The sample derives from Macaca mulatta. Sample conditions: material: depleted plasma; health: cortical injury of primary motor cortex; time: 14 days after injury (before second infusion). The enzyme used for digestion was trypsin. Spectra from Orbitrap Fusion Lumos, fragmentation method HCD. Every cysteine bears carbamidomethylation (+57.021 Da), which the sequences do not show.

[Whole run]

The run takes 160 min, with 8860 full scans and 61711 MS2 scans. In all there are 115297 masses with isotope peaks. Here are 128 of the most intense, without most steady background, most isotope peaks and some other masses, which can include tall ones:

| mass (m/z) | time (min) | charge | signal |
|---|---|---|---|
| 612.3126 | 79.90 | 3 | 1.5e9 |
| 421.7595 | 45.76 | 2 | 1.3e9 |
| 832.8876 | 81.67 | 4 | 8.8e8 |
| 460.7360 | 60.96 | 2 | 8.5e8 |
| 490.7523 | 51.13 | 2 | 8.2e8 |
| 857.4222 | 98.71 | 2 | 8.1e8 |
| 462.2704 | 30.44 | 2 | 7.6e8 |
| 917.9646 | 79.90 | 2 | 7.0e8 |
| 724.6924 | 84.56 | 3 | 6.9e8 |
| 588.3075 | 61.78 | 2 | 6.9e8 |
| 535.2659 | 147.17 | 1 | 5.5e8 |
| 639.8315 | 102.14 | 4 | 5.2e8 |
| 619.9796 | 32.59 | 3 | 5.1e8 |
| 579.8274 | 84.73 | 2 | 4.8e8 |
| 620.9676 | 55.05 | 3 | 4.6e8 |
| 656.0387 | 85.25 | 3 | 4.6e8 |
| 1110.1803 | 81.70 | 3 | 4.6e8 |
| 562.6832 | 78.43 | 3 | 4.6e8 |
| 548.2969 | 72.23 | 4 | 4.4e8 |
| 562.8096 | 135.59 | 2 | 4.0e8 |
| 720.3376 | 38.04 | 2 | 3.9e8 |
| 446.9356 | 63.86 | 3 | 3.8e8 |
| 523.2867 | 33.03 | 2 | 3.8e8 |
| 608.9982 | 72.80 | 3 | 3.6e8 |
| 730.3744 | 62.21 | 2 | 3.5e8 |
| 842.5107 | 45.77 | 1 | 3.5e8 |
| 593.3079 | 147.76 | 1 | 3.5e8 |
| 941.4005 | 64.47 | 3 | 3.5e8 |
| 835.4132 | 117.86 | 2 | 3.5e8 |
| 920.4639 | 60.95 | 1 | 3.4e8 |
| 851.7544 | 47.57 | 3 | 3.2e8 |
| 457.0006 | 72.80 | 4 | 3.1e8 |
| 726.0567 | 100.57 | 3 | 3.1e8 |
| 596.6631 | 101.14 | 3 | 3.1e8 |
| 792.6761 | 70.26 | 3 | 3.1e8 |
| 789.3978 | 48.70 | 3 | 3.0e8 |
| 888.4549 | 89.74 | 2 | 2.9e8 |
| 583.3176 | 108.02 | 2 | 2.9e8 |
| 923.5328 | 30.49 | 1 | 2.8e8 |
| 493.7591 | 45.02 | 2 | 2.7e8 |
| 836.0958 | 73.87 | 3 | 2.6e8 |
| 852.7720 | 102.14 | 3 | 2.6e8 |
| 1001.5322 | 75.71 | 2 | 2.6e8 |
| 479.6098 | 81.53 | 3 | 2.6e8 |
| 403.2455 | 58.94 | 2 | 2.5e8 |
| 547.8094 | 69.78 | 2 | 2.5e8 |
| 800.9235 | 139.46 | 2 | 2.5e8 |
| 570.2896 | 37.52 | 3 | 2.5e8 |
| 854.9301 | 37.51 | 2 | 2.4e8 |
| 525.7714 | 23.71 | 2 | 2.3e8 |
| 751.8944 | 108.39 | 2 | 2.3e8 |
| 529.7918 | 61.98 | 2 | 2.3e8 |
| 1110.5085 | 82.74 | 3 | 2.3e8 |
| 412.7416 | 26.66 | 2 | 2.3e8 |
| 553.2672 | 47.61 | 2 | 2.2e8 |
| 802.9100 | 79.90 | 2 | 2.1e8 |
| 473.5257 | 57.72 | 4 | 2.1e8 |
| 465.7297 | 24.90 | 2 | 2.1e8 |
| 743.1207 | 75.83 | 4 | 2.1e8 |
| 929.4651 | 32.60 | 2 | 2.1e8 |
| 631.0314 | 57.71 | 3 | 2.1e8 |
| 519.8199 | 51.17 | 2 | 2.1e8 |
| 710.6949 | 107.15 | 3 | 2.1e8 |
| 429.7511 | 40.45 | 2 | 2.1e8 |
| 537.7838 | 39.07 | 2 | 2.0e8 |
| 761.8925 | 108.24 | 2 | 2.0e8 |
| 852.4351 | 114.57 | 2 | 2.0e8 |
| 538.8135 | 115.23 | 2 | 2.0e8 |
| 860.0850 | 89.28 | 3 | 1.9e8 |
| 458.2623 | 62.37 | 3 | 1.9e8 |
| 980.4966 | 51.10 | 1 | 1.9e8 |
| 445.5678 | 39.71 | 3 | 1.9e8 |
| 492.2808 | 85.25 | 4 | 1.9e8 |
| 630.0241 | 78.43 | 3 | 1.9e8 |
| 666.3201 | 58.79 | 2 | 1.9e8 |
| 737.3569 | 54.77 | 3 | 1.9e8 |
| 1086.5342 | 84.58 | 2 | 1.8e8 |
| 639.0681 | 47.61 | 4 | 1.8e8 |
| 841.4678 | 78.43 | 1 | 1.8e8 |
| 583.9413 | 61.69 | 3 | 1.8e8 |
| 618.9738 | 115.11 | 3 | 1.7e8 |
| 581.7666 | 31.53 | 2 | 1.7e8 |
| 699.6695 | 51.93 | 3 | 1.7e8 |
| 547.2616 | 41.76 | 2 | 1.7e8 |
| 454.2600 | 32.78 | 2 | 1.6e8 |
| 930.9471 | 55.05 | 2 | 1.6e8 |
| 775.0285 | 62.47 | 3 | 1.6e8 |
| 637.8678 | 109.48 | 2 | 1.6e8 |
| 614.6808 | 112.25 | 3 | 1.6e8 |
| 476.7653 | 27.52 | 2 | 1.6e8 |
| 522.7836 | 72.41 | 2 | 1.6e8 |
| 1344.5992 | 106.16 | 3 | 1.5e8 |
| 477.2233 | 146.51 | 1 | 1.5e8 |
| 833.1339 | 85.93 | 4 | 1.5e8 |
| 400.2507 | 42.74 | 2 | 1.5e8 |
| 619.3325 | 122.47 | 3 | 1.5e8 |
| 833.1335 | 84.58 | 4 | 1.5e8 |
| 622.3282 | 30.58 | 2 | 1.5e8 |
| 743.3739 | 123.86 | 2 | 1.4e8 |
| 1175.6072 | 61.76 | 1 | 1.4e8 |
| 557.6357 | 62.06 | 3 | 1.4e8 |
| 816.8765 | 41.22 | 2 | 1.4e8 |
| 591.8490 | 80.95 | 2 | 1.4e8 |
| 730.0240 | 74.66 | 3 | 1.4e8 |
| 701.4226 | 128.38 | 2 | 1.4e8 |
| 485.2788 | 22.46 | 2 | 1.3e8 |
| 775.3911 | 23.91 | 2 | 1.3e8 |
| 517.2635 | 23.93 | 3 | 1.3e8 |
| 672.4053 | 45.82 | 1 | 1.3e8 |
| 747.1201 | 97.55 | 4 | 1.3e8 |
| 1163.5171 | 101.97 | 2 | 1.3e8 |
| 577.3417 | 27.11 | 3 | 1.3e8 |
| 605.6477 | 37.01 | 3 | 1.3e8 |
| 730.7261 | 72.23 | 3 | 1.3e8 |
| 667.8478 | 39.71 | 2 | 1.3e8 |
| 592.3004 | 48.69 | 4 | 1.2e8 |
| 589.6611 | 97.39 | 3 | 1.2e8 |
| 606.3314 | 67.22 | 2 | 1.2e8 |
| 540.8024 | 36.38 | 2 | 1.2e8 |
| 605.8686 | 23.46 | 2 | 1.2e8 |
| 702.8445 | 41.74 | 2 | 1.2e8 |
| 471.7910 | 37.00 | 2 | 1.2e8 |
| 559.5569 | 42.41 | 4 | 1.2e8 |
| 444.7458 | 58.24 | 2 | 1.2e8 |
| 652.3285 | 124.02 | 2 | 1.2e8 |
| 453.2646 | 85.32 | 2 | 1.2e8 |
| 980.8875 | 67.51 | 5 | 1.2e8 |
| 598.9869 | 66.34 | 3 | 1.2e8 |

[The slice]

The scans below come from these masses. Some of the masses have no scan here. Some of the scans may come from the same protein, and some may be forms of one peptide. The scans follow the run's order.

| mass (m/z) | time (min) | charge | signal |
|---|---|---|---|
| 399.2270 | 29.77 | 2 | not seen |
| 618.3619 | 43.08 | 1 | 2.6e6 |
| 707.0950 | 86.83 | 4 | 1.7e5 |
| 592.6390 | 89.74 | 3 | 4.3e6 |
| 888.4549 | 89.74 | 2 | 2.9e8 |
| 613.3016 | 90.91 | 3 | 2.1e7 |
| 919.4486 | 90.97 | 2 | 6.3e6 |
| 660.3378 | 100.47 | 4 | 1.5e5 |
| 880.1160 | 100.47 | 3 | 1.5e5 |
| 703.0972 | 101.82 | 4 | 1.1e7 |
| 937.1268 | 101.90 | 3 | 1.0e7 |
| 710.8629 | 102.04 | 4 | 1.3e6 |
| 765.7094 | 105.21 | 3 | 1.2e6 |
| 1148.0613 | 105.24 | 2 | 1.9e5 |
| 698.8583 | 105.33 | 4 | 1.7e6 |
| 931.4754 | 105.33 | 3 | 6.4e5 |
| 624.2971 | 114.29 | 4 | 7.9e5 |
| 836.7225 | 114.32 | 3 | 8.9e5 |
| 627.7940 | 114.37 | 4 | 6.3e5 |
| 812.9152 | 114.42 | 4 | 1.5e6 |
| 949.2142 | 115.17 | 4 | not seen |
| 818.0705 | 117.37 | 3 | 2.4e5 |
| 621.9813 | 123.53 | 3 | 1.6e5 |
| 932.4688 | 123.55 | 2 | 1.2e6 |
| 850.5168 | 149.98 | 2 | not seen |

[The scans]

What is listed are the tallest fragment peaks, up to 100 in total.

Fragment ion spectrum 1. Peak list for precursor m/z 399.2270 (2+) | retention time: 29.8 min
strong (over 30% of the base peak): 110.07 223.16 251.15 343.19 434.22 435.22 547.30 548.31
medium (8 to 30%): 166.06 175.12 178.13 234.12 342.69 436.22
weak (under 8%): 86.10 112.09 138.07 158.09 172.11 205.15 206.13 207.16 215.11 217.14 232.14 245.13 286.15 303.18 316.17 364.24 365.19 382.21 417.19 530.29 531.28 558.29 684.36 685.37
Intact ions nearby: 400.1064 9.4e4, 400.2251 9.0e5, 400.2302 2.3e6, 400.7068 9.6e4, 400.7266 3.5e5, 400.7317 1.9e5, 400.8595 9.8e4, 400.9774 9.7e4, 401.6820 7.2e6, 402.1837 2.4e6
Explained peaks: 86.10 [immonium L/I], 110.07 [immonium H], 112.09 [immonium R-NH3], 158.09 [y1-NH3], 175.12 [y1], 215.11 [y2-NH3], 217.14 [int IM-CO], 223.16 [a2], 232.14 [y2], 245.13 [int IM], 251.15 [b2], 286.15 [y3-NH3], 303.18 [y3], 316.17 [int IMA], 342.69 [y6^2+], 364.24 [b3], 417.19 [y4-NH3], 434.22 [y4], 547.30 [y5], 548.31 [b5-H2O], 684.36 [y6]
Peptide: LHIMAGR (prob. 99%)

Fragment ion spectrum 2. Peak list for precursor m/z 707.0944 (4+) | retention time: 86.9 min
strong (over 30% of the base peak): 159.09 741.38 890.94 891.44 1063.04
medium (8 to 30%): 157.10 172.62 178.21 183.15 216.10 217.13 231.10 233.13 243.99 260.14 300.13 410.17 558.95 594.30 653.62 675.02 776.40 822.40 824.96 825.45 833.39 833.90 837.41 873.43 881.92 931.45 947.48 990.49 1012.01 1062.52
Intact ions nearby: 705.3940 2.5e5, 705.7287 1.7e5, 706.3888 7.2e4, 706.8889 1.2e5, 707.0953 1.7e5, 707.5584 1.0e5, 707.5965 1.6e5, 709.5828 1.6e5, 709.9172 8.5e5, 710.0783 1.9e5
Explained peaks: 159.09 [immonium W], 216.10 [b3], 231.10 [int TE], 300.13 [int PW[Oxidation]], 594.30 [y15^3+], 741.38 [y13^2+], 776.40 [y7], 833.39 [y14-H2O^2+], 833.90 [y14-NH3^2+], 881.92 [y15-H2O^2+], 890.94 [y15^2+], 891.44 [y8], 947.48 [y16^2+], 990.49 [y9], 1012.01 [y17^2+], 1062.52 [y18^2+]
Peptide: SGAQATWTELPW[Oxidation]PHEKVDGALCVEK (prob. 35%) / SGAQATWTELP[Oxidation]WPHEKVDGALCVEK (prob. 5%)
The doubt is over which residue is modified.

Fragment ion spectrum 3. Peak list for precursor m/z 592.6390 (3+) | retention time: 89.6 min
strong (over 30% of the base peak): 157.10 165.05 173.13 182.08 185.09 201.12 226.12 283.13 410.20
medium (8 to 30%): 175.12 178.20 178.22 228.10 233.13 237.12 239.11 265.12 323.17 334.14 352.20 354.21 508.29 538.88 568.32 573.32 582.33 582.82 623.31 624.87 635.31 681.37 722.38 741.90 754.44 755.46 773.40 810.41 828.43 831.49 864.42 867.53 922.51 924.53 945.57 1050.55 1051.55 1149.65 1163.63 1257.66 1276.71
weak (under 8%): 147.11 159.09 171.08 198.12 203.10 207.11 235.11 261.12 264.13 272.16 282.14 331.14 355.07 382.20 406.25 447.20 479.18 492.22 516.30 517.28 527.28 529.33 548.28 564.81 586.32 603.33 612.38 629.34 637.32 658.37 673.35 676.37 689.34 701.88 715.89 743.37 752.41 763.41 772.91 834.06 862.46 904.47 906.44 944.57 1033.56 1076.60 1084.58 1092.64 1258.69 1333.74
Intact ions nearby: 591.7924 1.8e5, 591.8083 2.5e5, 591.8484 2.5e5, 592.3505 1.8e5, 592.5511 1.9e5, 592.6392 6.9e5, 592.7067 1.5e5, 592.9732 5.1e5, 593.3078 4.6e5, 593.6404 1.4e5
Explained peaks: 157.10 [a2], 182.08 [y1], 185.09 [b2], 264.13 [b3-H2O], 265.12 [y2-H2O], 282.14 [b3], 283.13 [y2], 323.17 [int PPQ], 331.14 [int LGC], 354.21 [int PQK], 382.20 [b7^2+], 410.20 [b4], 548.28 [int PPQPQ], 573.32 [b11-H2O^2+], 582.33 [b11^2+], 582.82 [b11^2+ isotope], 635.31 [b6], 658.37 [b13-H2O^2+], 676.37 [int PPQPQK], 763.41 [b7], 1050.55 [b10], 1051.55 [b10 isotope], 1163.63 [b11], 1276.71 [b12], 1333.74 [b13]
Peptide: SPPQPQKVTSLLGCTY (prob. 99%)

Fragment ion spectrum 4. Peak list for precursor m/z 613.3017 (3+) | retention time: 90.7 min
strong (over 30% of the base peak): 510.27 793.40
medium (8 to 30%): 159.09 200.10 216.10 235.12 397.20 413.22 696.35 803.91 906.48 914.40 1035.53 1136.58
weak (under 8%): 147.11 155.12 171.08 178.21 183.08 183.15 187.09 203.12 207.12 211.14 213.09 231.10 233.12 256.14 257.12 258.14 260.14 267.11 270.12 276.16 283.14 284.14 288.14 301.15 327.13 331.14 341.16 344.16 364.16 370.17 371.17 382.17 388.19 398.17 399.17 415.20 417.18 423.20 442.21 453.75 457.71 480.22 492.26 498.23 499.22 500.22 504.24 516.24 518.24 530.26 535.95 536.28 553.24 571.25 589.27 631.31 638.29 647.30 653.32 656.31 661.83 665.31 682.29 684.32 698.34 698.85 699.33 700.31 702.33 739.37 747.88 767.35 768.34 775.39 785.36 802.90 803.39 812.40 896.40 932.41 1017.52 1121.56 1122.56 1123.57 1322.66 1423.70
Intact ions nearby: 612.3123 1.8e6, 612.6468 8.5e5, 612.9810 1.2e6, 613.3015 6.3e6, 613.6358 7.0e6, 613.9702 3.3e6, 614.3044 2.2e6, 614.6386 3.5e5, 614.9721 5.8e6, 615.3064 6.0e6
Explained peaks: 147.11 [y1], 159.09 [immonium W], 183.15 [int LP-CO], 200.10 [int AQ], 207.12 [int PH-CO], 211.14 [int LP], 213.09 [int TE-H2O], 216.10 [b3], 231.10 [int TE], 235.12 [int PH], 256.14 [int PW-CO], 257.12 [int GAQ], 258.14 [y2-H2O], 260.14 [int TW-CO], 267.11 [int HE], 270.12 [int TW-H2O], 276.16 [y2], 283.14 [int QAT-H2O], 284.14 [int PW], 288.14 [int TW], 301.15 [int QAT], 327.13 [b4-NH3], 344.16 [b4], 364.16 [int PHE], 388.19 [y6-H2O^2+], 397.20 [y6^2+], 398.17 [b5-NH3], 399.17 [int WTE-H2O], 413.22 [y3], 415.20 [b5], 417.18 [int WTE], 453.75 [y7^2+], 492.26 [y4-H2O], 498.23 [b6-H2O], 510.27 [y4], 516.24 [b6], 530.26 [int WTEL], 647.30 [int PWPHE], 653.32 [y10-NH3^2+], 661.83 [y10^2+], 696.35 [y5], 739.37 [y12-NH3^2+], 747.88 [y12^2+], 775.39 [y6-H2O], 785.36 [b8-H2O], 793.40 [y6], 802.90 [y13-H2O^2+], 803.39 [y13-NH3^2+], 906.48 [y7], 914.40 [b9-H2O], 932.41 [b9], 1017.52 [y8-H2O], 1035.53 [y8], 1136.58 [y9], 1322.66 [y10], 1423.70 [y11]
Peptide: SGAQATWTELPWPHEK (prob. 99%)

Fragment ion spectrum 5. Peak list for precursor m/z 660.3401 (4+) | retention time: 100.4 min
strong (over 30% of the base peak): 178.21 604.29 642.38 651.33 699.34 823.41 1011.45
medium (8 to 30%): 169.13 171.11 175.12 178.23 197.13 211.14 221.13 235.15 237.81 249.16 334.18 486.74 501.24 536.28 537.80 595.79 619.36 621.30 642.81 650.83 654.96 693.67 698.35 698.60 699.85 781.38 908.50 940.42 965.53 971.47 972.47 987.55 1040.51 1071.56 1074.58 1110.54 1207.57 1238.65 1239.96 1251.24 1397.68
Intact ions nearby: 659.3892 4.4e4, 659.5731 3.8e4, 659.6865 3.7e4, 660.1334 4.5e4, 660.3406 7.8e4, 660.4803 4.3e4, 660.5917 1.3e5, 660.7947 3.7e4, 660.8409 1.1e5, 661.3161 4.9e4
Explained peaks: 171.11 [b2], 334.18 [b3], 537.80 [y10^2+], 693.67 [y18^3+], 699.34 [y12^2+], 823.41 [y21^3+], 965.53 [b9], 971.47 [y17^2+], 987.55 [y9], 1074.58 [y10], 1397.68 [y12]
Peptide: GLYLIHGPNLYCYSDVEKLNAAK (prob. 90%)

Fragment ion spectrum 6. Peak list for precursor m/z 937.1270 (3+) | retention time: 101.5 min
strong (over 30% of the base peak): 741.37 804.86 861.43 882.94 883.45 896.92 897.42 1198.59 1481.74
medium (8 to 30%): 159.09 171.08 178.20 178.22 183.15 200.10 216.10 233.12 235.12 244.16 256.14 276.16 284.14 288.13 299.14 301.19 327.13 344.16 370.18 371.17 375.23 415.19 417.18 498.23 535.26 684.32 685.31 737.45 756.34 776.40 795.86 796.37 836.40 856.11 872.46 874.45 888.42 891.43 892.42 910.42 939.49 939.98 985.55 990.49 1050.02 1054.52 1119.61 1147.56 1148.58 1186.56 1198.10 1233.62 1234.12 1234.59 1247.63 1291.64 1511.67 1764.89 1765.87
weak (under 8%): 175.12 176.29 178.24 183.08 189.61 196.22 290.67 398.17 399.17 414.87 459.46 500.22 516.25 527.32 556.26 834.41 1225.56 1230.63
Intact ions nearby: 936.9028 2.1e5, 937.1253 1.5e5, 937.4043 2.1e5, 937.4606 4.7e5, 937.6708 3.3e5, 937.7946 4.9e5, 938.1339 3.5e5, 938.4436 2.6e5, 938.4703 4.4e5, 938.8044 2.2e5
Compared with scan 4, this peptide measures about 971.48 Da heavier. The peaks in common include that scan's b3, b4, b5, b6 and y2. Shifted by that mass, divided by the ion's charge: that scan's y4 to 1481.74 (y13 here), y6 to 1764.89 (y15 here), y6^2+ to 882.94 (y15^2+ here), y7^2+ to 939.49 (y16^2+ here), y10^2+ to 1147.56 (y19^2+ here).
Explained peaks: 159.09 [immonium W], 216.10 [b3], 276.16 [y2], 327.13 [b4-NH3], 344.16 [b4], 375.23 [y3], 398.17 [b5-NH3], 399.17 [int WTE-H2O], 415.19 [b5], 417.18 [int WTE], 498.23 [b6-H2O], 516.25 [b6], 535.26 [y4], 684.32 [b7-H2O], 741.37 [y13^2+], 776.40 [y7], 834.41 [y14^2+], 882.94 [y15^2+], 883.45 [y15^2+ isotope], 891.43 [y8], 939.49 [y16^2+], 990.49 [y9], 1054.52 [y18^2+], 1147.56 [y19^2+], 1198.10 [y20^2+], 1198.59 [y20^2+ isotope], 1233.62 [y21^2+], 1234.12 [y21^2+ isotope], 1247.63 [y11], 1481.74 [y13], 1764.89 [y15]
Peptide: SGAQATWTELPWPHEKVDGALCVEK (prob. 99%)

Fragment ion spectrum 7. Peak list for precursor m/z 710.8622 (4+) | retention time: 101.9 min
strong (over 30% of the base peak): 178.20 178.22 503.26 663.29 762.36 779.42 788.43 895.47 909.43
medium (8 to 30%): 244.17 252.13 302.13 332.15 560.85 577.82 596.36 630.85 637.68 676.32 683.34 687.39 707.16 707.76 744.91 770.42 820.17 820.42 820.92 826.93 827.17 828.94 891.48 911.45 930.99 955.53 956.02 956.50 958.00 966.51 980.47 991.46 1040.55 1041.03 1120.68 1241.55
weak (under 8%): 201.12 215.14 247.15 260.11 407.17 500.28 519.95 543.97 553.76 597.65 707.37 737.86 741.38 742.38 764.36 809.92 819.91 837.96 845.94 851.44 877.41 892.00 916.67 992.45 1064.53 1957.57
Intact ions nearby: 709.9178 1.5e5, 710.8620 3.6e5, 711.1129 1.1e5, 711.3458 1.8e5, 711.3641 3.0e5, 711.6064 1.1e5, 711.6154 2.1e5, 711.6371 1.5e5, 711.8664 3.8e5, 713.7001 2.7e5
Explained peaks: 215.14 [a2], 247.15 [int FV], 252.13 [y5^2+], 260.11 [int VC], 332.15 [y6^2+], 407.17 [int FVC], 503.26 [y5], 630.85 [b12^2+], 663.29 [y6], 687.39 [b13^2+], 744.91 [b14^2+], 762.36 [y7], 779.42 [b15-H2O^2+], 788.43 [b15^2+], 837.96 [b16^2+], 895.47 [b17^2+], 909.43 [y8], 930.99 [b18^2+], 958.00 [b19-NH3^2+], 966.51 [b19^2+], 980.47 [y9]
Peptide: LEKEVGSPHGIILDSVDAAFVCPGSSR (prob. 90%)

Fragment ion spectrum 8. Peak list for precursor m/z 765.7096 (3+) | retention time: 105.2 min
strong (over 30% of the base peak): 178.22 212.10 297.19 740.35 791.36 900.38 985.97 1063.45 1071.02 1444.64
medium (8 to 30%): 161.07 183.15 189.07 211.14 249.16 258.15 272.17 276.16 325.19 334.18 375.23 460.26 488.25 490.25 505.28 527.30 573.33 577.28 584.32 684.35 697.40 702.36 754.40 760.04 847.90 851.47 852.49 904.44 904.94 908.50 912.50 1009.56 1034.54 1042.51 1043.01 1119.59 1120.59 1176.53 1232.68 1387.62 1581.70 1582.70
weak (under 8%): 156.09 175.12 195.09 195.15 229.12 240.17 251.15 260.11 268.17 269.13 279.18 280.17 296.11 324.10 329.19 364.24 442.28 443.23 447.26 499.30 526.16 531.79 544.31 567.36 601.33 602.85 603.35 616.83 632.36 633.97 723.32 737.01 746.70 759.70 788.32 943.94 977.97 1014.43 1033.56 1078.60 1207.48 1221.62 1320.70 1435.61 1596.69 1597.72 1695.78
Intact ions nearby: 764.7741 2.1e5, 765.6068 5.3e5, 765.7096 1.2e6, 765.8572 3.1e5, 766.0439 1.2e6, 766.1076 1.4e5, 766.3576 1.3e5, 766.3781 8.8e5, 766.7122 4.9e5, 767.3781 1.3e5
Explained peaks: 195.09 [int HG], 212.10 [b3], 229.12 [int VE], 251.15 [int IH], 258.15 [y2-H2O], 268.17 [int PGL], 269.13 [int GPN], 276.16 [y2], 296.11 [int YC-CO], 297.19 [a4], 324.10 [int YC], 325.19 [b4], 334.18 [int GLY], 364.24 [int LIH], 375.23 [y3], 447.26 [int GLYL], 460.26 [a5], 488.25 [b5], 490.25 [y4], 526.16 [int CYSD], 527.30 [int YLIH], 544.31 [int PGLYL], 577.28 [y5], 601.33 [b6], 616.83 [b12^2+], 723.32 [y6-NH3], 740.35 [y6], 746.70 [y19^3+], 759.70 [precursor-H2O^3+], 760.04 [precursor-NH3^3+], 791.36 [y13^2+], 847.90 [y14^2+], 851.47 [b8], 900.38 [y7], 904.44 [y15^2+], 904.94 [y15^2+ isotope], 908.50 [b9], 985.97 [y16^2+], 1042.51 [y17^2+], 1043.01 [y17^2+ isotope], 1063.45 [y8], 1071.02 [y18^2+], 1119.59 [b11], 1120.59 [b11 isotope], 1176.53 [y9], 1232.68 [b12], 1387.62 [y11], 1444.64 [y12], 1581.70 [y13], 1582.70 [y13 isotope]
Peptide: GPGLYLIHGPNLYCYSDVEK (prob. 99%)

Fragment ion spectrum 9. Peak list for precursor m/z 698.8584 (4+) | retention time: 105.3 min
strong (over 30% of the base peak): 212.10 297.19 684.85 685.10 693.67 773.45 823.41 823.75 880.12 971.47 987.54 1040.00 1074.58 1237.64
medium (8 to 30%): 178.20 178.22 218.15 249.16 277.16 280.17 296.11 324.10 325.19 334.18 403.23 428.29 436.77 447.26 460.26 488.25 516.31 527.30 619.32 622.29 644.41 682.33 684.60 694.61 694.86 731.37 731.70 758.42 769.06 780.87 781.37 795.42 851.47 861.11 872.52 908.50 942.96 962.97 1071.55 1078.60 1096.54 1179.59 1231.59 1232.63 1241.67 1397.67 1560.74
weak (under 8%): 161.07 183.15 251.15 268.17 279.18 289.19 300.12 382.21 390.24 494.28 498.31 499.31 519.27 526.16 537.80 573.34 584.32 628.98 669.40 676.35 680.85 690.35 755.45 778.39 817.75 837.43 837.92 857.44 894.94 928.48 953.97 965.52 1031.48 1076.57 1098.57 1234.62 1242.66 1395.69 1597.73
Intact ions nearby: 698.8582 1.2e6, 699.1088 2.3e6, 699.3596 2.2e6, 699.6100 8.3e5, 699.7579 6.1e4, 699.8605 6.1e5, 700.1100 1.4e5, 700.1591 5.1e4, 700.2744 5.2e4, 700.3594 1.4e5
Compared with scan 5, this peptide measures about 154.07 Da heavier. Shared peaks include that scan's y9, y10, y10^2+, y12, y17^2+, y18^3+ and y21^3+. Moved by the same mass: that scan's b2 to 325.19 (b4 here), b3 to 488.25 (b5 here).
Explained peaks: 212.10 [b3], 218.15 [y2], 249.16 [int LY-CO], 251.15 [int IH], 268.17 [int PGL], 277.16 [int LY], 289.19 [y3], 296.11 [int YC-CO], 297.19 [a4], 324.10 [int YC], 325.19 [b4], 334.18 [int GLY], 382.21 [int GPNL], 390.24 [int LYL], 403.23 [y4], 436.77 [y8^2+], 447.26 [int GLYL], 460.26 [a5], 488.25 [b5], 494.28 [y9^2+], 516.31 [y5], 526.16 [int CYSD], 527.30 [int YLIH], 537.80 [y10^2+], 619.32 [y11^2+], 628.98 [y16^3+], 644.41 [y6], 684.60 [y24^4+], 684.85 [y24^4+ isotope], 685.10 [y24^4+ 2nd isotope], 693.67 [y18^3+], 694.61 [precursor-NH3^4+], 694.86 [precursor-NH3^4+ isotope], 731.37 [y19^3+], 731.70 [y19^3+ isotope], 755.45 [y7-H2O], 769.06 [y20^3+], 773.45 [y7], 778.39 [b14^2+], 780.87 [y13^2+], 781.37 [y13^2+ isotope], 823.41 [y21^3+], 823.75 [y21^3+ isotope], 851.47 [b8], 861.11 [y22^3+], 872.52 [y8], 880.12 [y23^3+], 908.50 [b9], 942.96 [y16^2+], 962.97 [y17-NH3^2+], 971.47 [y17^2+], 987.54 [y9], 1031.48 [y18-NH3^2+], 1040.00 [y18^2+], 1074.58 [y10], 1096.54 [y19^2+], 1234.62 [y21^2+], 1237.64 [y11], 1397.67 [y12], 1560.74 [y13]
Peptide: GPGLYLIHGPNLYCYSDVEKLNAAK (prob. 99%)

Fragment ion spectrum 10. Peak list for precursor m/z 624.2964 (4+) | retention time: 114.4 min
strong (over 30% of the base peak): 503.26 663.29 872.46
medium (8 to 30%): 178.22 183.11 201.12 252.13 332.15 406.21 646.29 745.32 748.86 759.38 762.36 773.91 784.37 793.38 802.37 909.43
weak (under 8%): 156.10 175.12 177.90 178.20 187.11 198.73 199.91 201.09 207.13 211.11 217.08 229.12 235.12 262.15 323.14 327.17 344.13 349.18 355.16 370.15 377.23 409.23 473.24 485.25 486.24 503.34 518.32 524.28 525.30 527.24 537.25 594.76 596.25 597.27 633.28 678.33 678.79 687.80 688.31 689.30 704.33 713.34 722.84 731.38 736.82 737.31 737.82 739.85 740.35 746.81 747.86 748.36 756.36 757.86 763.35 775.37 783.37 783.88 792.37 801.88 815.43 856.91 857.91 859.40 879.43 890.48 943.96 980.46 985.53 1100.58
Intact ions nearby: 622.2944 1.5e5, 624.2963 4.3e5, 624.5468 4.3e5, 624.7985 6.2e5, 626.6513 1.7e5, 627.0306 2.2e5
Relative to scan 7, this peptide measures about 346.26 Da lighter. Shared peaks include scan 7's y5, y5^2+, y6, y6^2+, y7, y8 and y9. Moved by the same mass, divided by the ion's charge: scan 7's b18^2+ to 757.86 (b15^2+ here), b19^2+ to 793.38 (b16^2+ here).
Explained peaks: 175.12 [y1], 187.11 [int SV], 201.12 [a2], 207.13 [int PH-CO], 211.11 [b2-H2O], 229.12 [b2], 235.12 [int PH], 252.13 [y5^2+], 262.15 [y2], 323.14 [y6-H2O^2+], 332.15 [y6^2+], 349.18 [y3], 355.16 [b4-H2O], 406.21 [y4], 485.25 [y5-H2O], 486.24 [y5-NH3], 503.26 [y5], 646.29 [b7-H2O], 663.29 [y6], 713.34 [b14-H2O^2+], 737.31 [y14-H2O^2+], 748.86 [b15-H2O^2+], 757.86 [b15^2+], 759.38 [b8-H2O], 762.36 [y7], 784.37 [b16-H2O^2+], 793.38 [b16^2+], 857.91 [b17-H2O^2+], 859.40 [y16^2+], 872.46 [b9-H2O], 890.48 [b9], 909.43 [y8], 980.46 [y9]
Peptide: EVGSPHGIILDSVDAAFVCPGSSR, carrying an aluminium ion in place of three protons (+23.958 Da) at an undetermined site (prob. 90%)

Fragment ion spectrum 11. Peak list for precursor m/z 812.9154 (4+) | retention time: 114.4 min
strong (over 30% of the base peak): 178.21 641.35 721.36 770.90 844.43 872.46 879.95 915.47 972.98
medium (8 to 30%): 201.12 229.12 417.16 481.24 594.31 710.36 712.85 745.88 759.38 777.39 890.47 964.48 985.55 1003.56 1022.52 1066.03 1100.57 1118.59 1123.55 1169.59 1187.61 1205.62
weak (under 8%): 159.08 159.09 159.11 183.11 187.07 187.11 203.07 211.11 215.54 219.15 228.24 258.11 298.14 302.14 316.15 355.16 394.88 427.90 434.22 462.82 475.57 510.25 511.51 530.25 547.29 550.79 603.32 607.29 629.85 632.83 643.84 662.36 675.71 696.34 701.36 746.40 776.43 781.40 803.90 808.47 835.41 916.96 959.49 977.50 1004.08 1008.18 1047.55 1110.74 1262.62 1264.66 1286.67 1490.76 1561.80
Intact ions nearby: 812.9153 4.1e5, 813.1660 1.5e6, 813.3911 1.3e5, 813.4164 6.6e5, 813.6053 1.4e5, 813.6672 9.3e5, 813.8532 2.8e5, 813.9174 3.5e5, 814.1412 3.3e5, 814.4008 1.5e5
Explained peaks: 159.08 [int DA-CO], 159.11 [int SV-CO], 187.07 [int DA], 187.11 [int SV], 201.12 [a2], 203.07 [int DS], 211.11 [b2-H2O], 229.12 [b2], 258.11 [int DAA], 298.14 [int LDS-H2O], 302.14 [int DSV], 316.15 [int LDS], 355.16 [b4-H2O], 417.16 [int DSVD], 427.90 [y12^3+], 434.22 [y4], 481.24 [y13^3+], 550.79 [b11-H2O^2+], 594.31 [b12-H2O^2+], 603.32 [b12^2+], 607.29 [b6], 632.83 [y12-NH3^2+], 641.35 [y12^2+], 643.84 [b13-H2O^2+], 701.36 [b14-H2O^2+], 710.36 [b14^2+], 712.85 [y13-NH3^2+], 721.36 [y13^2+], 745.88 [b15^2+], 759.38 [b8-H2O], 770.90 [y14^2+], 777.39 [b8], 781.40 [b16^2+], 844.43 [y15^2+], 872.46 [b9-H2O], 879.95 [y16^2+], 890.47 [b9], 915.47 [y17^2+], 959.49 [y27^3+], 964.48 [y18-NH3^2+], 972.98 [y18^2+], 985.55 [b10-H2O], 1003.56 [b10], 1022.52 [y19^2+], 1066.03 [y20^2+], 1100.57 [b11-H2O], 1118.59 [b11], 1123.55 [y21^2+], 1187.61 [b12-H2O], 1205.62 [b12], 1264.66 [y12-NH3], 1286.67 [b13-H2O], 1490.76 [b15], 1561.80 [b16]
Peptide: EVGSPHGIILDSVDAAFVCPGSSRLHIMAGR (prob. 98%)

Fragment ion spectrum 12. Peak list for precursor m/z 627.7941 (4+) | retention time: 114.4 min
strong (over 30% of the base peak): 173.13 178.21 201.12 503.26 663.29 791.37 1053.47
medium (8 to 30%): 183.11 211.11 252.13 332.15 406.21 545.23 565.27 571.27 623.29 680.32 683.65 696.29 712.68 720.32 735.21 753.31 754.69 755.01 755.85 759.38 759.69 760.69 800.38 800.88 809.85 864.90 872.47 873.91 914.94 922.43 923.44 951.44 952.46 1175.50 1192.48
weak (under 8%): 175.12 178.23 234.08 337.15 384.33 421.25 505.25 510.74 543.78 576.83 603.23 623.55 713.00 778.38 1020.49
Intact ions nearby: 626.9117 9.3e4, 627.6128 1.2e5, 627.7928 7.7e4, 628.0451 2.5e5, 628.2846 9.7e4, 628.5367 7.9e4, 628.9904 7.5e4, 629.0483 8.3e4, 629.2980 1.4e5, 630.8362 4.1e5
Against scan 10, this peptide measures about 13.99 Da heavier. Shared peaks include that scan's y1, y4, y5, y5^2+, y6 and y6^2+. Moved by the same mass, divided by the ion's charge: scan 10's b16^2+ to 800.38.
Explained peaks: 175.12 [y1], 201.12 [a2], 211.11 [b2-H2O], 252.13 [y5^2+], 332.15 [y6^2+], 406.21 [y4], 503.26 [y5], 623.29 [precursor-H2O^4+], 623.55 [precursor-NH3^4+], 663.29 [y6], 680.32 [y19^3+], 712.68 [y20^3+], 720.32 [b14-H2O^2+], 753.31 [y14^2+], 755.85 [b15-H2O^2+], 759.38 [b8-H2O], 760.69 [y22^3+], 791.37 [b16-H2O^2+], 800.38 [b16^2+], 800.88 [b16^2+ isotope], 809.85 [y15^2+], 864.90 [b17-H2O^2+], 872.47 [b9-H2O], 873.91 [b17^2+], 923.44 [b18^2+], 951.44 [y18^2+]
Peptide: EVGSPHGIILDSVDAAFVCPGSSR with a calcium ion in place of two protons (+37.947 Da) (unlocalised) (prob. 90%)

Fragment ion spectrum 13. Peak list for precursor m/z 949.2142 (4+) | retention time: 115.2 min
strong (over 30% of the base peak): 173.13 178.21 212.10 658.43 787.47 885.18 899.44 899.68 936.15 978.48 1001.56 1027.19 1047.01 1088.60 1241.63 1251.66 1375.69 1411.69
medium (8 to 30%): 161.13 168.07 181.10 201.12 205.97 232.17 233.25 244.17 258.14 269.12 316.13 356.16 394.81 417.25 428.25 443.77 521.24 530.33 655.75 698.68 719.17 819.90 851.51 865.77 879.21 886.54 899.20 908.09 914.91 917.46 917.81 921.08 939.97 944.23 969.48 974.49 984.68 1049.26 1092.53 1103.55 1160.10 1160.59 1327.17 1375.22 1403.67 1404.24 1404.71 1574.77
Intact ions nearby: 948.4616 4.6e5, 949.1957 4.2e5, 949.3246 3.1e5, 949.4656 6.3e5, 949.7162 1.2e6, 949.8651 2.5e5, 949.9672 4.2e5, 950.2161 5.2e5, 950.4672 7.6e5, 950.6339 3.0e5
Explained peaks: none
Peptide: no peptide assigned

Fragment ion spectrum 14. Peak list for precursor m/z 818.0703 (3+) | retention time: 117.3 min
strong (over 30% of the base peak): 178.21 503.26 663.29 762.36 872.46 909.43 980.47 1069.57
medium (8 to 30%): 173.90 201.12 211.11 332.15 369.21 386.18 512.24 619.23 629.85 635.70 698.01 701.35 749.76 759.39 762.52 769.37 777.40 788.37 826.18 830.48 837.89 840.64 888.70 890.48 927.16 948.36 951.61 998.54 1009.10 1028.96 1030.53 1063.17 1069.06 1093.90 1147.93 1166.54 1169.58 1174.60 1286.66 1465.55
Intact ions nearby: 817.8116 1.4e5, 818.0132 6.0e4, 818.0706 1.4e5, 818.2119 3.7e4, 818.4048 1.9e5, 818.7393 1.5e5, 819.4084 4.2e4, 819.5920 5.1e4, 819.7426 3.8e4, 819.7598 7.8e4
Explained peaks: none
Peptide: none found

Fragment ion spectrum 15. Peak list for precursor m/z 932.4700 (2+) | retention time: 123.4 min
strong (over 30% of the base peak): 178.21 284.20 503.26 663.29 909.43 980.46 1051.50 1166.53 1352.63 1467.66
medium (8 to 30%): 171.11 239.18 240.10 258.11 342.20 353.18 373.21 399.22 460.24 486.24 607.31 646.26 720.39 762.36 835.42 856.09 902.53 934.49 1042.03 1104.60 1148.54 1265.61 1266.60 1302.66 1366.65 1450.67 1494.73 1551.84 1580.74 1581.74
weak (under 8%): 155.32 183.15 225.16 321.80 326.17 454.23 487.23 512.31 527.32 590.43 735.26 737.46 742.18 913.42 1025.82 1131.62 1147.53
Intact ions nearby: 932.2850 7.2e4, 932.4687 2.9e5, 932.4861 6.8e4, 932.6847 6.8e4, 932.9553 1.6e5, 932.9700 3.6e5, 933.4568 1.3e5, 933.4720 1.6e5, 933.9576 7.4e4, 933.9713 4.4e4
Compared with scan 7, this peptide measures about 976.49 Da lighter. Shared peaks include that scan's y5, y6, y7, y8 and y9.
Explained peaks: 171.11 [b2], 258.11 [int DAA], 284.20 [b3], 342.20 [int ILD], 503.26 [y5], 512.31 [b5], 646.26 [y6-NH3], 663.29 [y6], 762.36 [y7], 909.43 [y8], 980.46 [y9], 1051.50 [y10], 1166.53 [y11], 1352.63 [y13], 1467.66 [y14], 1580.74 [y15], 1581.74 [y15 isotope]
Peptide: GIILDSVDAAFVCPGSSR (prob. 99%)

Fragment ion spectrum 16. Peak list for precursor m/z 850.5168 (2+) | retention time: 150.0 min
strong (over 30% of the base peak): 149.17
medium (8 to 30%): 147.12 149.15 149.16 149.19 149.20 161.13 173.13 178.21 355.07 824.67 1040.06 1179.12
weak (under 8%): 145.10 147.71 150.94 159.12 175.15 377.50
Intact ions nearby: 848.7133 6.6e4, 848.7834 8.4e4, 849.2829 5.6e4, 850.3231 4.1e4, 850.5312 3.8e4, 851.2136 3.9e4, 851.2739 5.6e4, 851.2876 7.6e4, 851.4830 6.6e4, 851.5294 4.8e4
Explained peaks: none
Peptide: unidentified

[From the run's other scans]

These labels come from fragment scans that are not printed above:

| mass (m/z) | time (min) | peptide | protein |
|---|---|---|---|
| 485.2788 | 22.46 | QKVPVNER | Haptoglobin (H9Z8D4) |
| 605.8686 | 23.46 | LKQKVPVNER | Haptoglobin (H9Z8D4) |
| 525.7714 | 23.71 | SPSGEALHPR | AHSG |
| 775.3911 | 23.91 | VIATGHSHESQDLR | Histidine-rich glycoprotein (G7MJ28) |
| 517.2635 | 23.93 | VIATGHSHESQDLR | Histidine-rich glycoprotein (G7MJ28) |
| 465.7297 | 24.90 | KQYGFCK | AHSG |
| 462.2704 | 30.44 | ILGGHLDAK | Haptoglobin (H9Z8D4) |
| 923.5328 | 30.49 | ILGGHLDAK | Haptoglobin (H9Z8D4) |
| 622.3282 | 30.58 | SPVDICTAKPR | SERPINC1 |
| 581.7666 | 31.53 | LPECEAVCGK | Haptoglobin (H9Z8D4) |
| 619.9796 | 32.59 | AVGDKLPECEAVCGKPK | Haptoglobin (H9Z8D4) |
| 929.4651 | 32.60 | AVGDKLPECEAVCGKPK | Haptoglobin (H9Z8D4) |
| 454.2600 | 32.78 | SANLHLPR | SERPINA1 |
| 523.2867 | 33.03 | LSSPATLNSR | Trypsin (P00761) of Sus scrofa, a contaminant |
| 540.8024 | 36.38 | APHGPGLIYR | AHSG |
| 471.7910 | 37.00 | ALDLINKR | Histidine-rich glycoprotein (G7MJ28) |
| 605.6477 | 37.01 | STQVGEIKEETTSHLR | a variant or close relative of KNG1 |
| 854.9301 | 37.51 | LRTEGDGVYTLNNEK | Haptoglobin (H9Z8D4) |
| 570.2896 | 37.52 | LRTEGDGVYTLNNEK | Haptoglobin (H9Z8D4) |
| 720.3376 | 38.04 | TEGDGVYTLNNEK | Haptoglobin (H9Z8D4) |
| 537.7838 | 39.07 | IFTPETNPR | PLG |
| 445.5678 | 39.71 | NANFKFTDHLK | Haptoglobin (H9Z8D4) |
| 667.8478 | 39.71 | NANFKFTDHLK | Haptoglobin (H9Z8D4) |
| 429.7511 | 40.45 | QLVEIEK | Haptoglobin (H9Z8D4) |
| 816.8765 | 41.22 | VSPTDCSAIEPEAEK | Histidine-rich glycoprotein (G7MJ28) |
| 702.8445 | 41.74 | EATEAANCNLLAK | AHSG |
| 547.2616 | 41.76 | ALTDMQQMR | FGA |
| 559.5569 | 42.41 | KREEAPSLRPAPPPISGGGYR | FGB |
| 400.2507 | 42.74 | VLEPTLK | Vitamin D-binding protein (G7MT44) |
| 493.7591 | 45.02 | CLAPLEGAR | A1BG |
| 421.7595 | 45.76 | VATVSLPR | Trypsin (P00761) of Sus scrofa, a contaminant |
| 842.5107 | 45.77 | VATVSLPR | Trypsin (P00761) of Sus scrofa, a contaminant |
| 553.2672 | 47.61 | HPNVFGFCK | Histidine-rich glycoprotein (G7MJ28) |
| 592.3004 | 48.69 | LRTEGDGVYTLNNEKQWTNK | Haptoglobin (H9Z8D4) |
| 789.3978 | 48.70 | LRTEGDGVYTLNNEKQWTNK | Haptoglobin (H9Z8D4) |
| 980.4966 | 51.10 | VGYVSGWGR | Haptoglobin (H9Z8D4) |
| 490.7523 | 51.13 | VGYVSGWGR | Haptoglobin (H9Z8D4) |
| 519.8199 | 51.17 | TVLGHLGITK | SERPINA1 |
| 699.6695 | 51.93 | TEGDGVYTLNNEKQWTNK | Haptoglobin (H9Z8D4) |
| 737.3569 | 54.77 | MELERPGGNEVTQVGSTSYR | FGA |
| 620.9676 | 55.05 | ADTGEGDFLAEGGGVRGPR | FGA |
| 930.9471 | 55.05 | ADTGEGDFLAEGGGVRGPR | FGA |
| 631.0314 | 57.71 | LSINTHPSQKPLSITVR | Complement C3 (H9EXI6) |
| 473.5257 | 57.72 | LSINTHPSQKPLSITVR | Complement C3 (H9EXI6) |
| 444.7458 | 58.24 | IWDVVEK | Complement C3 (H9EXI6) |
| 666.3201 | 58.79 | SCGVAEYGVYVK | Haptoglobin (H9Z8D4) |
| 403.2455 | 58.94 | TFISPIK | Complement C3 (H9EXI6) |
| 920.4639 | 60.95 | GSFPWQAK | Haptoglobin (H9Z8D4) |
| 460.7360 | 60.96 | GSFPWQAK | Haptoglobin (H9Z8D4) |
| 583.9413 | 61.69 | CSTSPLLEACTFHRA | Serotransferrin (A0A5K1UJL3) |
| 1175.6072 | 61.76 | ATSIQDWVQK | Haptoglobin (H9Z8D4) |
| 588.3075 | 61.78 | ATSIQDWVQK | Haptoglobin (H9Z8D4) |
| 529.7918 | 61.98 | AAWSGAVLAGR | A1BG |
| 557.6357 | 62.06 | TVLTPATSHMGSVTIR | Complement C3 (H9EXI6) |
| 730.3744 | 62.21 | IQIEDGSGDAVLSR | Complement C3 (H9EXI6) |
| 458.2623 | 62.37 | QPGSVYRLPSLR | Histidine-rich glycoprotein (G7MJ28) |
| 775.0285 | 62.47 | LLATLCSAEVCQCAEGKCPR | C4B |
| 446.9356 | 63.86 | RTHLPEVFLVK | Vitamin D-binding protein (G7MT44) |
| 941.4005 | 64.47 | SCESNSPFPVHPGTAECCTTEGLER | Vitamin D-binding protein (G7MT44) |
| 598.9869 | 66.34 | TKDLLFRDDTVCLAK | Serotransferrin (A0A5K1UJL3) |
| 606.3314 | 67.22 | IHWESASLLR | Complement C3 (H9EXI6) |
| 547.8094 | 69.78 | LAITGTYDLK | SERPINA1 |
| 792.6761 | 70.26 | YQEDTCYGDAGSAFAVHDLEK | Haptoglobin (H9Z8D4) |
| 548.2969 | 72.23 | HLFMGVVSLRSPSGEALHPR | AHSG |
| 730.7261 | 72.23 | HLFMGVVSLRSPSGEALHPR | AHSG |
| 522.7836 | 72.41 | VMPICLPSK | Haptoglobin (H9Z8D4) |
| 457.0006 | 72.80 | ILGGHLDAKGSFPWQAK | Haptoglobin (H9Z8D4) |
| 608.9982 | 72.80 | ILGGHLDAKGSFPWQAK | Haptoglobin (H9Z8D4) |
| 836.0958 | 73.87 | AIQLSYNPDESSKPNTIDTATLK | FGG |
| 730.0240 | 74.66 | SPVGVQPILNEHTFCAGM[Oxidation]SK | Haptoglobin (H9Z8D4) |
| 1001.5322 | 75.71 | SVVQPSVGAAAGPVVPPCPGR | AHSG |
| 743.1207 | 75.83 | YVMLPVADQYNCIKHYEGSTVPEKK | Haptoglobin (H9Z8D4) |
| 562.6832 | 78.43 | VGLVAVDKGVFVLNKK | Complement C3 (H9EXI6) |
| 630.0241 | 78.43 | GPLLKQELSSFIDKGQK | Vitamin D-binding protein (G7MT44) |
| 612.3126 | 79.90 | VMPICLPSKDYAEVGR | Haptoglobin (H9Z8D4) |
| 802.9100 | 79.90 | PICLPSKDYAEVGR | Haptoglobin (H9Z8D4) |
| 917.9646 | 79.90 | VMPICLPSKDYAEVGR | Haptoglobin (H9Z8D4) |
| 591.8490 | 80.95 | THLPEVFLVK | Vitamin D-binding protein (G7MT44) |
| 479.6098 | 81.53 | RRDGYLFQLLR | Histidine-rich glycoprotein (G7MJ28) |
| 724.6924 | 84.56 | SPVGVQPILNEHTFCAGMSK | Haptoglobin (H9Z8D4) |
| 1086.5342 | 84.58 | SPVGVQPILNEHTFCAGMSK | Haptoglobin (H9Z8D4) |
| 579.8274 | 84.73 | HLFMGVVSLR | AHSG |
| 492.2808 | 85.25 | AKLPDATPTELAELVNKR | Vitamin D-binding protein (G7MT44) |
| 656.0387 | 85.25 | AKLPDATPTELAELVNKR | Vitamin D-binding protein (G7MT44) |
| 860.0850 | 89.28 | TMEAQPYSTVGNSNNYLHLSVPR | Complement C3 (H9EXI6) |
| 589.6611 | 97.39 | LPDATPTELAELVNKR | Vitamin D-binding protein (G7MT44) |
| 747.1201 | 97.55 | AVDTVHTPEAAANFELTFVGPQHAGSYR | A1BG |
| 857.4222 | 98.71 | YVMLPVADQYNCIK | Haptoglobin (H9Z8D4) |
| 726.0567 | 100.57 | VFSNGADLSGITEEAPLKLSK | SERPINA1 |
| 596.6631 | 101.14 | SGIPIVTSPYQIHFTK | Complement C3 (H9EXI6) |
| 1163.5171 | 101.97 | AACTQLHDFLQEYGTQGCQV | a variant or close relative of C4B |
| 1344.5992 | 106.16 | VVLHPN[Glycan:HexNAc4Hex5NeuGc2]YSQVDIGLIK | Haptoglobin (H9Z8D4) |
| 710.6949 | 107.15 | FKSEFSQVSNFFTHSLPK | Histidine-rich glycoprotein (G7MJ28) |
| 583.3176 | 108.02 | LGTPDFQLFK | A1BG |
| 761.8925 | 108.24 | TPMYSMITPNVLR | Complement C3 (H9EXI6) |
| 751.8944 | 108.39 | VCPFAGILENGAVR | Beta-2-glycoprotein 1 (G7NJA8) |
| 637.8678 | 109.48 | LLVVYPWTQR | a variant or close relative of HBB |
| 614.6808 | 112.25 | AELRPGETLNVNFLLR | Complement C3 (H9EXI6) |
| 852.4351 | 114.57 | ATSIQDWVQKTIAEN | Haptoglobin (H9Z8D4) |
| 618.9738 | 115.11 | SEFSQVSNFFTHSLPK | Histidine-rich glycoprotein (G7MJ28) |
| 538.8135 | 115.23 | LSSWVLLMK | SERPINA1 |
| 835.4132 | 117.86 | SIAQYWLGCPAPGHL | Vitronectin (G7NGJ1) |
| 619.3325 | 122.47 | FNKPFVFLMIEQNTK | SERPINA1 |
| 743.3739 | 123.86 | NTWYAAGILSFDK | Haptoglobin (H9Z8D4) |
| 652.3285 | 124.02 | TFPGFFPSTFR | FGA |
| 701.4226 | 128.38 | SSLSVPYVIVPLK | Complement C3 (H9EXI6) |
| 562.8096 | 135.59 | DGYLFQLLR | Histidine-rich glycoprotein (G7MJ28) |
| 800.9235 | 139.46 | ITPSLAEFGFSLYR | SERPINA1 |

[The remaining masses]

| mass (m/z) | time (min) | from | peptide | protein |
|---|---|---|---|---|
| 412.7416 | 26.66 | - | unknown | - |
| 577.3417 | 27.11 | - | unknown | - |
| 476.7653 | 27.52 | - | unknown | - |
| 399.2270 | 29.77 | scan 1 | LHIMAGR | Hemopexin (G7NE15) |
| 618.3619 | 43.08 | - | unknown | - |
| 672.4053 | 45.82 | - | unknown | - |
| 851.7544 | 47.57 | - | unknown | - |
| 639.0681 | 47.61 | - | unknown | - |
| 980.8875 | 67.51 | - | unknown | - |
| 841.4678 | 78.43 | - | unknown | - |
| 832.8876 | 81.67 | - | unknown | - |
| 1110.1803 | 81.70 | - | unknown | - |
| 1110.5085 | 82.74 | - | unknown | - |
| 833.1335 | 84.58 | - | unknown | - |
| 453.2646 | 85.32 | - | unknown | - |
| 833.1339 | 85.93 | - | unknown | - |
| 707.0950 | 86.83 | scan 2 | SGAQATWTELPW[Oxidation]PHEKVDGALCVEK (only a guess) | Hemopexin (G7NE15), if the peptide is right |
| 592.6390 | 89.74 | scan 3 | SPPQPQKVTSLLGCTY | Hemopexin (G7NE15) |
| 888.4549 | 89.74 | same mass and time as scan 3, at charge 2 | SPPQPQKVTSLLGCTY | Hemopexin (G7NE15) |
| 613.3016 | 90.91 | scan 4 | SGAQATWTELPWPHEK | Hemopexin (G7NE15) |
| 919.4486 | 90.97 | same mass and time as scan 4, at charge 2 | SGAQATWTELPWPHEK | Hemopexin (G7NE15) |
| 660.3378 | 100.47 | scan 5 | GLYLIHGPNLYCYSDVEKLNAAK | Hemopexin (G7NE15) |
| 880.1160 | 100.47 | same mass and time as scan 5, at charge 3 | GLYLIHGPNLYCYSDVEKLNAAK | Hemopexin (G7NE15) |
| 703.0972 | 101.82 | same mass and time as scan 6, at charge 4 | SGAQATWTELPWPHEKVDGALCVEK | Hemopexin (G7NE15) |
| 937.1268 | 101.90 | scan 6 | SGAQATWTELPWPHEKVDGALCVEK | Hemopexin (G7NE15) |
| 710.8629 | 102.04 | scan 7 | LEKEVGSPHGIILDSVDAAFVCPGSSR | Hemopexin (G7NE15) |
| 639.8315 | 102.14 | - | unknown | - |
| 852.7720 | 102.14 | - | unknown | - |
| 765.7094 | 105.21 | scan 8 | GPGLYLIHGPNLYCYSDVEK | Hemopexin (G7NE15) |
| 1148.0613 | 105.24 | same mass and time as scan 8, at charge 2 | GPGLYLIHGPNLYCYSDVEK | Hemopexin (G7NE15) |
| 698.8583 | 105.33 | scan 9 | GPGLYLIHGPNLYCYSDVEKLNAAK | Hemopexin (G7NE15) |
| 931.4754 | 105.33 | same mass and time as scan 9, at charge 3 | GPGLYLIHGPNLYCYSDVEKLNAAK | Hemopexin (G7NE15) |
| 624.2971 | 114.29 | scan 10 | EVGSPHGIILDSVDAAFVCPGSSR + an aluminium ion in place of three protons (+23.958 Da) (site open) | Hemopexin (G7NE15) |
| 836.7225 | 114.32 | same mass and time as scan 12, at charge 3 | EVGSPHGIILDSVDAAFVCPGSSR + a calcium ion in place of two protons (+37.947 Da) (site open) | Hemopexin (G7NE15) |
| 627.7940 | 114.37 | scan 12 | EVGSPHGIILDSVDAAFVCPGSSR + a calcium ion in place of two protons (+37.947 Da) (site open) | Hemopexin (G7NE15) |
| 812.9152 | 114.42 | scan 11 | EVGSPHGIILDSVDAAFVCPGSSRLHIMAGR | Hemopexin (G7NE15) |
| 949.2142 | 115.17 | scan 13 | unknown | - |
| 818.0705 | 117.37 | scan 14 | unknown | - |
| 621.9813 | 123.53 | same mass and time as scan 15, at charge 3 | GIILDSVDAAFVCPGSSR | Hemopexin (G7NE15) |
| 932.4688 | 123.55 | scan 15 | GIILDSVDAAFVCPGSSR | Hemopexin (G7NE15) |
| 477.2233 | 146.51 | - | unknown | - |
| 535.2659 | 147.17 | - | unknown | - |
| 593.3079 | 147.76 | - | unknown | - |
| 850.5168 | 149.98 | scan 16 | unknown | - |

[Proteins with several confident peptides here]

- Scans 1, 3, 4, 5, 6, 7, 8, 9, 10, 11, 12 and 15: 11 peptides of Hemopexin (EGK_06541, G7NE15). These scans cover residues 345-378, 387-411 and 422-462 of its 462 residues. Scan 2 may belong here too.